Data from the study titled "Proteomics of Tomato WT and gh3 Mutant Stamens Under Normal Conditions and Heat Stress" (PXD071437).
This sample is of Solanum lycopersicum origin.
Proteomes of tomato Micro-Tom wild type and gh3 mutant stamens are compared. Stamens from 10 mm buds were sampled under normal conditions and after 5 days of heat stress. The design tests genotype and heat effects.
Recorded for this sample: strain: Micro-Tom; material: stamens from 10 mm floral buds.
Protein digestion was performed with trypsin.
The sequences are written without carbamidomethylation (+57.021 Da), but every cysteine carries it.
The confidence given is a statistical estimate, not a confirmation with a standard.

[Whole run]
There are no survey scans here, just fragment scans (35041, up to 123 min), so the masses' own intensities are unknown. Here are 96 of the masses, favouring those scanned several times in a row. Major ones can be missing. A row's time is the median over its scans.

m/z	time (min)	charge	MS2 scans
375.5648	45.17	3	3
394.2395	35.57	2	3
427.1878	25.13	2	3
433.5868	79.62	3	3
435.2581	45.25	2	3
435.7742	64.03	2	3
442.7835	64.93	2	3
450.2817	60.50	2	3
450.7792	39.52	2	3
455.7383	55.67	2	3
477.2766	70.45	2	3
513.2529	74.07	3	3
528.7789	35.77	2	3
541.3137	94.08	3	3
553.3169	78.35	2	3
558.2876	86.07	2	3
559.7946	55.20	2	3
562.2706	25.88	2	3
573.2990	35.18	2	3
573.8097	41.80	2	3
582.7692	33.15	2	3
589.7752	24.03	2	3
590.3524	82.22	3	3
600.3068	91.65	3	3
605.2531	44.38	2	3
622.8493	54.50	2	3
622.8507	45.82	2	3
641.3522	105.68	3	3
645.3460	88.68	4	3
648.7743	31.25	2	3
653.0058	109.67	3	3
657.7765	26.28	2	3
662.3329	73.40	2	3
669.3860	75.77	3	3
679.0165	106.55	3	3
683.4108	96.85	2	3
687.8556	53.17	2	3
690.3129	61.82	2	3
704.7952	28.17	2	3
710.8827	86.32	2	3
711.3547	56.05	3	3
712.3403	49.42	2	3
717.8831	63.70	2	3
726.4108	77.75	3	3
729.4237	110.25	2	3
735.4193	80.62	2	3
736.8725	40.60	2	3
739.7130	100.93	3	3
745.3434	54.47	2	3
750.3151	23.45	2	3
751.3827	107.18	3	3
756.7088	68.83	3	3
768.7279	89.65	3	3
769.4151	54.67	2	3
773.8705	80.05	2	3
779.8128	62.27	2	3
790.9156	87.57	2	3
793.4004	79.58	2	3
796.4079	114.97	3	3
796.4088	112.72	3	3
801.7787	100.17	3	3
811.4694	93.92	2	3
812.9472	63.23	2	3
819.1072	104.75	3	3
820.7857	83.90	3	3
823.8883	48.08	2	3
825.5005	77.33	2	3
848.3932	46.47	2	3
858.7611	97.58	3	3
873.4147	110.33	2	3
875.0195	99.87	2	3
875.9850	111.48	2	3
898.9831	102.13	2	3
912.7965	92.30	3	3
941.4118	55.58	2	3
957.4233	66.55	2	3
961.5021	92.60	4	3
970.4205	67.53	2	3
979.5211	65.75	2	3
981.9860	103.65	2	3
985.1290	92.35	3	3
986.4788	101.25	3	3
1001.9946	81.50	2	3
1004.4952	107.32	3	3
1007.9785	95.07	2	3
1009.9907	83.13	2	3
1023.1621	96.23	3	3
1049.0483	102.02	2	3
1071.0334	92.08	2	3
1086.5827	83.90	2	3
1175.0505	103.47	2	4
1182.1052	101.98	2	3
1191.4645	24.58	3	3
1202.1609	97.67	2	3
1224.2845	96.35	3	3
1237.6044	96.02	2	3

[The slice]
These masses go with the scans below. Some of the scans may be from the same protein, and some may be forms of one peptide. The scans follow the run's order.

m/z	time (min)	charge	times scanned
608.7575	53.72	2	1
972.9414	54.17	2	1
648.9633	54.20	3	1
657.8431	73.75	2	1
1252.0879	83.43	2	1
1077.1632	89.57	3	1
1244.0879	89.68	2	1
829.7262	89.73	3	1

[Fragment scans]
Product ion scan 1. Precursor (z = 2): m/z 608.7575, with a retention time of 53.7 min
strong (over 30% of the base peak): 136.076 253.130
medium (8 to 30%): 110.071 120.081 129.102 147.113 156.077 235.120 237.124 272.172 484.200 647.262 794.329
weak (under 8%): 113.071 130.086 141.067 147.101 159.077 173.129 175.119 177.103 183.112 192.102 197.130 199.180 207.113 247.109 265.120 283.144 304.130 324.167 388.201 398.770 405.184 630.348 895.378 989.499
Plausible peptides:
- GTYTFYCAPH - very high
Ions assigned:
136.076	imm(Y)
253.130	y2
120.081	imm(F)
156.077	y1
235.120	y2-H2O
647.262	y5
237.124	int(TY-CO)
484.200	y4
794.329	y6
110.071	imm(H)
304.130	b3-H2O
265.120	int(TY)
247.109	int(TY-H2O)
324.167	y3
895.378	y7
141.067	b2-H2O
159.077	b2

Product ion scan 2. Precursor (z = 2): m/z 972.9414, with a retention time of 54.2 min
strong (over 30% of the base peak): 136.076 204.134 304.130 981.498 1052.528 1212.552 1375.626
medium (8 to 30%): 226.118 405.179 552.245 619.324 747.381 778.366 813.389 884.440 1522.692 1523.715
Against scan 1, the neutral mass is about 728.37 Da heavier. Moved by the same mass: scan 1's y1 to 884.440 (y9 here), y2 to 981.498 (y10 here), y3 to 1052.528 (y11 here), y4 to 1212.552 (y12 here), y5 to 1375.626 (y13 here).
Plausible peptides:
- GTYTFYCAPHQGAGMVGK - very high
Ions assigned:
981.498	y10
136.076	imm(Y)
1375.626	y13
1212.552	y12
1052.528	y11
304.130	b3-H2O
204.134	y2
884.440	y9
405.179	b4-H2O
1522.692	y14
619.324	y7
747.381	y8
552.245	b5-H2O

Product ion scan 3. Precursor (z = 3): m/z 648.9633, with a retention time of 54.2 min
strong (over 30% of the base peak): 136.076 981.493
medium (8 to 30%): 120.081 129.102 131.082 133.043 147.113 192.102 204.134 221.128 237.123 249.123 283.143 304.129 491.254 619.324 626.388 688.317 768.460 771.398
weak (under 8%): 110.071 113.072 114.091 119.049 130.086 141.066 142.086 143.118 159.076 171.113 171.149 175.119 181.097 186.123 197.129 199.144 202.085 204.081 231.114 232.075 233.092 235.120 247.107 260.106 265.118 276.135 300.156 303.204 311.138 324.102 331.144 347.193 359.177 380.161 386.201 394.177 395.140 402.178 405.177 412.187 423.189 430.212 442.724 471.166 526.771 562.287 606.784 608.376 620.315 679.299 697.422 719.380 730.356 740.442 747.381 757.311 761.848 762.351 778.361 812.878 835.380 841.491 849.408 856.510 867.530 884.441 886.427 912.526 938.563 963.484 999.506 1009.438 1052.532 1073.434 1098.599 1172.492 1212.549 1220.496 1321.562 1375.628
Same neutral mass as scan 2, in a different charge state and at about the same time. Recurring here: scan 2's y2, y7, y8, y9, y10, y11 and y13.
Plausible peptides:
- GTYTFYCAPHQGAGMVGK - very high
Ions assigned:
136.076	imm(Y)
981.493	y10
204.134	y2
129.102	y1-H2O
120.081	imm(F)
304.129	b3-H2O
221.128	int(TF-CO)
491.254	y10²⁺
237.123	int(TY-CO)
688.317	y13²⁺
147.113	y1
133.043	imm(C(cam))
283.143	int(FY-CO)
619.324	y7
131.082	a2
249.123	int(TF)
1052.532	y11
159.076	b2
730.356	y8-NH3
606.784	y12²⁺
232.075	int(CA)
303.204	y3
265.118	int(TY)
747.381	y8
247.107	int(TY-H2O)
130.086	y1-NH3
884.441	y9
442.724	y9²⁺
762.351	y14²⁺ M+1
186.123	y2-H2O
324.102	int(YC)
204.081	int(CA-CO)
141.066	b2-H2O
235.120	int(PH)
359.177	int(AGMV)
761.848	y14²⁺
394.177	int(YTF-H2O)
405.177	b4-H2O
526.771	y11²⁺
423.189	b4
110.071	imm(H)
1375.628	y13
311.138	int(FY)
412.187	int(YTF)
231.114	int(TF-H2O)
395.140	int(YCA)
260.106	int(AGM)
Another precursor seems to contribute: GLEIDPNNEGLK, charge 2, m/z 649.83; its peaks: b2 171.113, b3 300.156, y7 771.398, y8 886.427, y9 999.506

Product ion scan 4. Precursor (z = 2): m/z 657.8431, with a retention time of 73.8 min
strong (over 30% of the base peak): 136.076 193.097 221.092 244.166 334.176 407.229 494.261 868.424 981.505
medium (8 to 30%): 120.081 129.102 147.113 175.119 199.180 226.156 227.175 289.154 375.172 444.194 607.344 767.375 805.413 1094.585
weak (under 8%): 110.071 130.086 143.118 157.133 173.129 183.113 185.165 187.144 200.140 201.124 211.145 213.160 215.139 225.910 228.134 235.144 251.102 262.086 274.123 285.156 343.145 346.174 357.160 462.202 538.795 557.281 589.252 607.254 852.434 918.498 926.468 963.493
Plausible peptides:
- GYLLTCISYPK - very high
Ions assigned:
221.092	b2
868.424	y7
193.097	a2
244.166	y2
136.076	imm(Y)
981.505	y8
334.176	b3
407.229	y3
494.261	y4
767.375	y6
129.102	y1-H2O
199.180	int(LL-CO)
147.113	y1
375.172	int(LTC)
607.344	y5
1094.585	y9
227.175	int(LL)
226.156	y2-H2O
262.086	int(TC)
173.129	int(IS-CO)
201.124	int(IS)
462.202	int(TCIS)
357.160	int(LTC-H2O)
130.086	y1-NH3
963.493	y8-H2O
274.123	int(CI)
538.795	y9-H2O²⁺
251.102	int(SY)
187.144	int(LT-CO)
215.139	int(LT)
183.113	int(IS-H2O)

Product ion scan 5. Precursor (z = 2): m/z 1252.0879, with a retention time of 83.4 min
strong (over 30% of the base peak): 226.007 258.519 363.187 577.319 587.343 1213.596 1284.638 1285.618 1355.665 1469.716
Plausible peptides:
- ISM[+15.9949]SEEDLLNAAGETYSVTLSEK - high
Ions assigned:
1469.716	y14
1213.596	y11
1355.665	y13
577.319	y5
1284.638	y12
363.187	y3

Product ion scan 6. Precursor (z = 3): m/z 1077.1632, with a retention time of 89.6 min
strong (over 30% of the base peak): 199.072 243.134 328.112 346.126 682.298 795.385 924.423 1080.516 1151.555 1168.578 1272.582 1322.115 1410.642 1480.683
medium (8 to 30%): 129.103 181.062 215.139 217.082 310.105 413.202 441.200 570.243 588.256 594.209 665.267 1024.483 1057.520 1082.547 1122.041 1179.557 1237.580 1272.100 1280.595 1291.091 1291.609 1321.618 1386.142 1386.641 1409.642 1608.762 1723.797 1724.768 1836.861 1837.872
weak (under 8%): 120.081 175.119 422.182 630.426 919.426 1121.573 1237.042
Plausible peptides:
- ESEIEVADDEYILDKAEEAGVELPYSCR - very high
Ions assigned:
682.298	y5
346.126	b3
924.423	y7
328.112	b3-H2O
1080.516	y9
1480.683	y13
795.385	y6
199.072	b2-H2O
243.134	int(EI)
1151.555	y10
1410.642	y12 M+1
1386.641	y24²⁺ M+1
1280.595	y11
1409.642	y12
441.200	b4-H2O
1723.797	y15
1272.100	y22²⁺
1837.872	y16 M+1
1386.142	y24²⁺
588.256	b5
1836.861	y16
665.267	y5-NH3
215.139	int(EI-CO)
217.082	b2
1608.762	y14
1321.618	y23²⁺
570.243	b5-H2O
422.182	y3
175.119	y1

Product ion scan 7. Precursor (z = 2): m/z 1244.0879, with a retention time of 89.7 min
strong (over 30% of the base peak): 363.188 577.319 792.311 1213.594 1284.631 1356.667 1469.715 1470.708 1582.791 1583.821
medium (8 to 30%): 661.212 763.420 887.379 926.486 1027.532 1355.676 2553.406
Compared with scan 5, this peptide measures about 16.00 Da lighter. Recurring here: that scan's y3, y5, y11, y12, y13 and y14.
Plausible peptides:
- ISMSEEDLLNAAGETYSVTLSEK - very high
Ions assigned:
1213.594	y11
1284.631	y12
1470.708	y14 M+1
1469.715	y14
577.319	y5
363.188	y3
792.311	b7
1582.791	y15
1355.676	y13
763.420	y7
926.486	y8
887.379	b8-H2O
1027.532	y9

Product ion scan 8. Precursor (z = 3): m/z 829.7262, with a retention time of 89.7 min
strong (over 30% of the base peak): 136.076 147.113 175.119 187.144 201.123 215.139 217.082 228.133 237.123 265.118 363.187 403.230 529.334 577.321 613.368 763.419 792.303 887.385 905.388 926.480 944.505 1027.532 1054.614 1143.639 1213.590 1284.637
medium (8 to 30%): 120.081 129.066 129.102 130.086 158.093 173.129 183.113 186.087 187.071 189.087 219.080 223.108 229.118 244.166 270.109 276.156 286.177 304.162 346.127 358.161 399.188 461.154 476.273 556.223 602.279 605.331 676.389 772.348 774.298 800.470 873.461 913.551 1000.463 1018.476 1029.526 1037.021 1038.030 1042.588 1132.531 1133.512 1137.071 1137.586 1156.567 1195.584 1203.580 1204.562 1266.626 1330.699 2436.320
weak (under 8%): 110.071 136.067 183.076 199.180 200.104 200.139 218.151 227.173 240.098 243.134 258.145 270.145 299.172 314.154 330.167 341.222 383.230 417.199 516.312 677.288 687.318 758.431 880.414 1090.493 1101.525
The same neutral mass as scan 7, in a different charge state and at about the same time. Shared peaks include scan 7's b7, y3, y5, y7, y8, y9, y11 and y12.
Plausible peptides:
- ISMSEEDLLNAAGETYSVTLSEK - high
Ions assigned:
1213.590	y11
187.144	int(TL-CO)
926.480	y8
763.419	y7
577.321	y5
1027.532	y9
201.123	b2
363.187	y3
792.303	b7
136.076	imm(Y)
905.388	b8
228.133	int(LN)
215.139	int(TL)
1284.637	y12
265.118	int(TY)
217.082	int(SE)
237.123	int(TY-CO)
147.113	y1
887.385	b8-H2O
676.389	y6
774.298	b7-H2O
129.102	y1-H2O
187.071	int(GE)
186.087	int(NA)
173.129	a2
1156.567	y10
1018.476	b9
476.273	y4
1195.584	y11-H2O
158.093	int(NA-CO)
229.118	int(DL)
1132.531	b10
461.154	int(SEED)
219.080	int(SM)
276.156	y2
1266.626	y12-H2O
1000.463	b9-H2O
183.113	b2-H2O
1203.580	b11
189.087	int(SE-CO)
130.086	y1-NH3
358.161	int(EDL)
129.066	int(AG)
346.127	int(SEE)
200.104	int(AAG)
677.288	b6
258.145	y2-H2O
299.172	int(LNA)
200.139	int(LN-CO)
330.167	int(LSE)
314.154	b3-H2O
199.180	int(LL-CO)
227.173	int(LL)

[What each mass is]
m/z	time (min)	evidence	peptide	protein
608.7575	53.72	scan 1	GTYTFYCAPH	PETE
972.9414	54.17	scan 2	GTYTFYCAPHQGAGMVGK	PETE
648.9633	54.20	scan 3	GTYTFYCAPHQGAGMVGK	PETE
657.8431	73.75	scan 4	GYLLTCISYPK	Ferredoxin (A0A3Q7GQG0)
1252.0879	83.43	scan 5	ISM[+15.9949]SEEDLLNAAGETYSVTLSEK	PETE
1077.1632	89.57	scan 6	ESEIEVADDEYILDKAEEAGVELPYSCR	Ferredoxin (A0A3Q7GQG0)
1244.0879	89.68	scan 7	ISMSEEDLLNAAGETYSVTLSEK	PETE
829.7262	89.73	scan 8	ISMSEEDLLNAAGETYSVTLSEK	PETE

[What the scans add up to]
- Scans 1, 2, 3, 5, 7 and 8: 3 peptides of Plastocyanin, chloroplastic (PETE, P17340). These scans cover residues 126-166 of its 170 residues.
- Scans 4 and 6: 2 peptides of Ferredoxin (LOC101245166, A0A3Q7GQG0). These scans cover residues 64-91 and 123-133 of its 147 residues.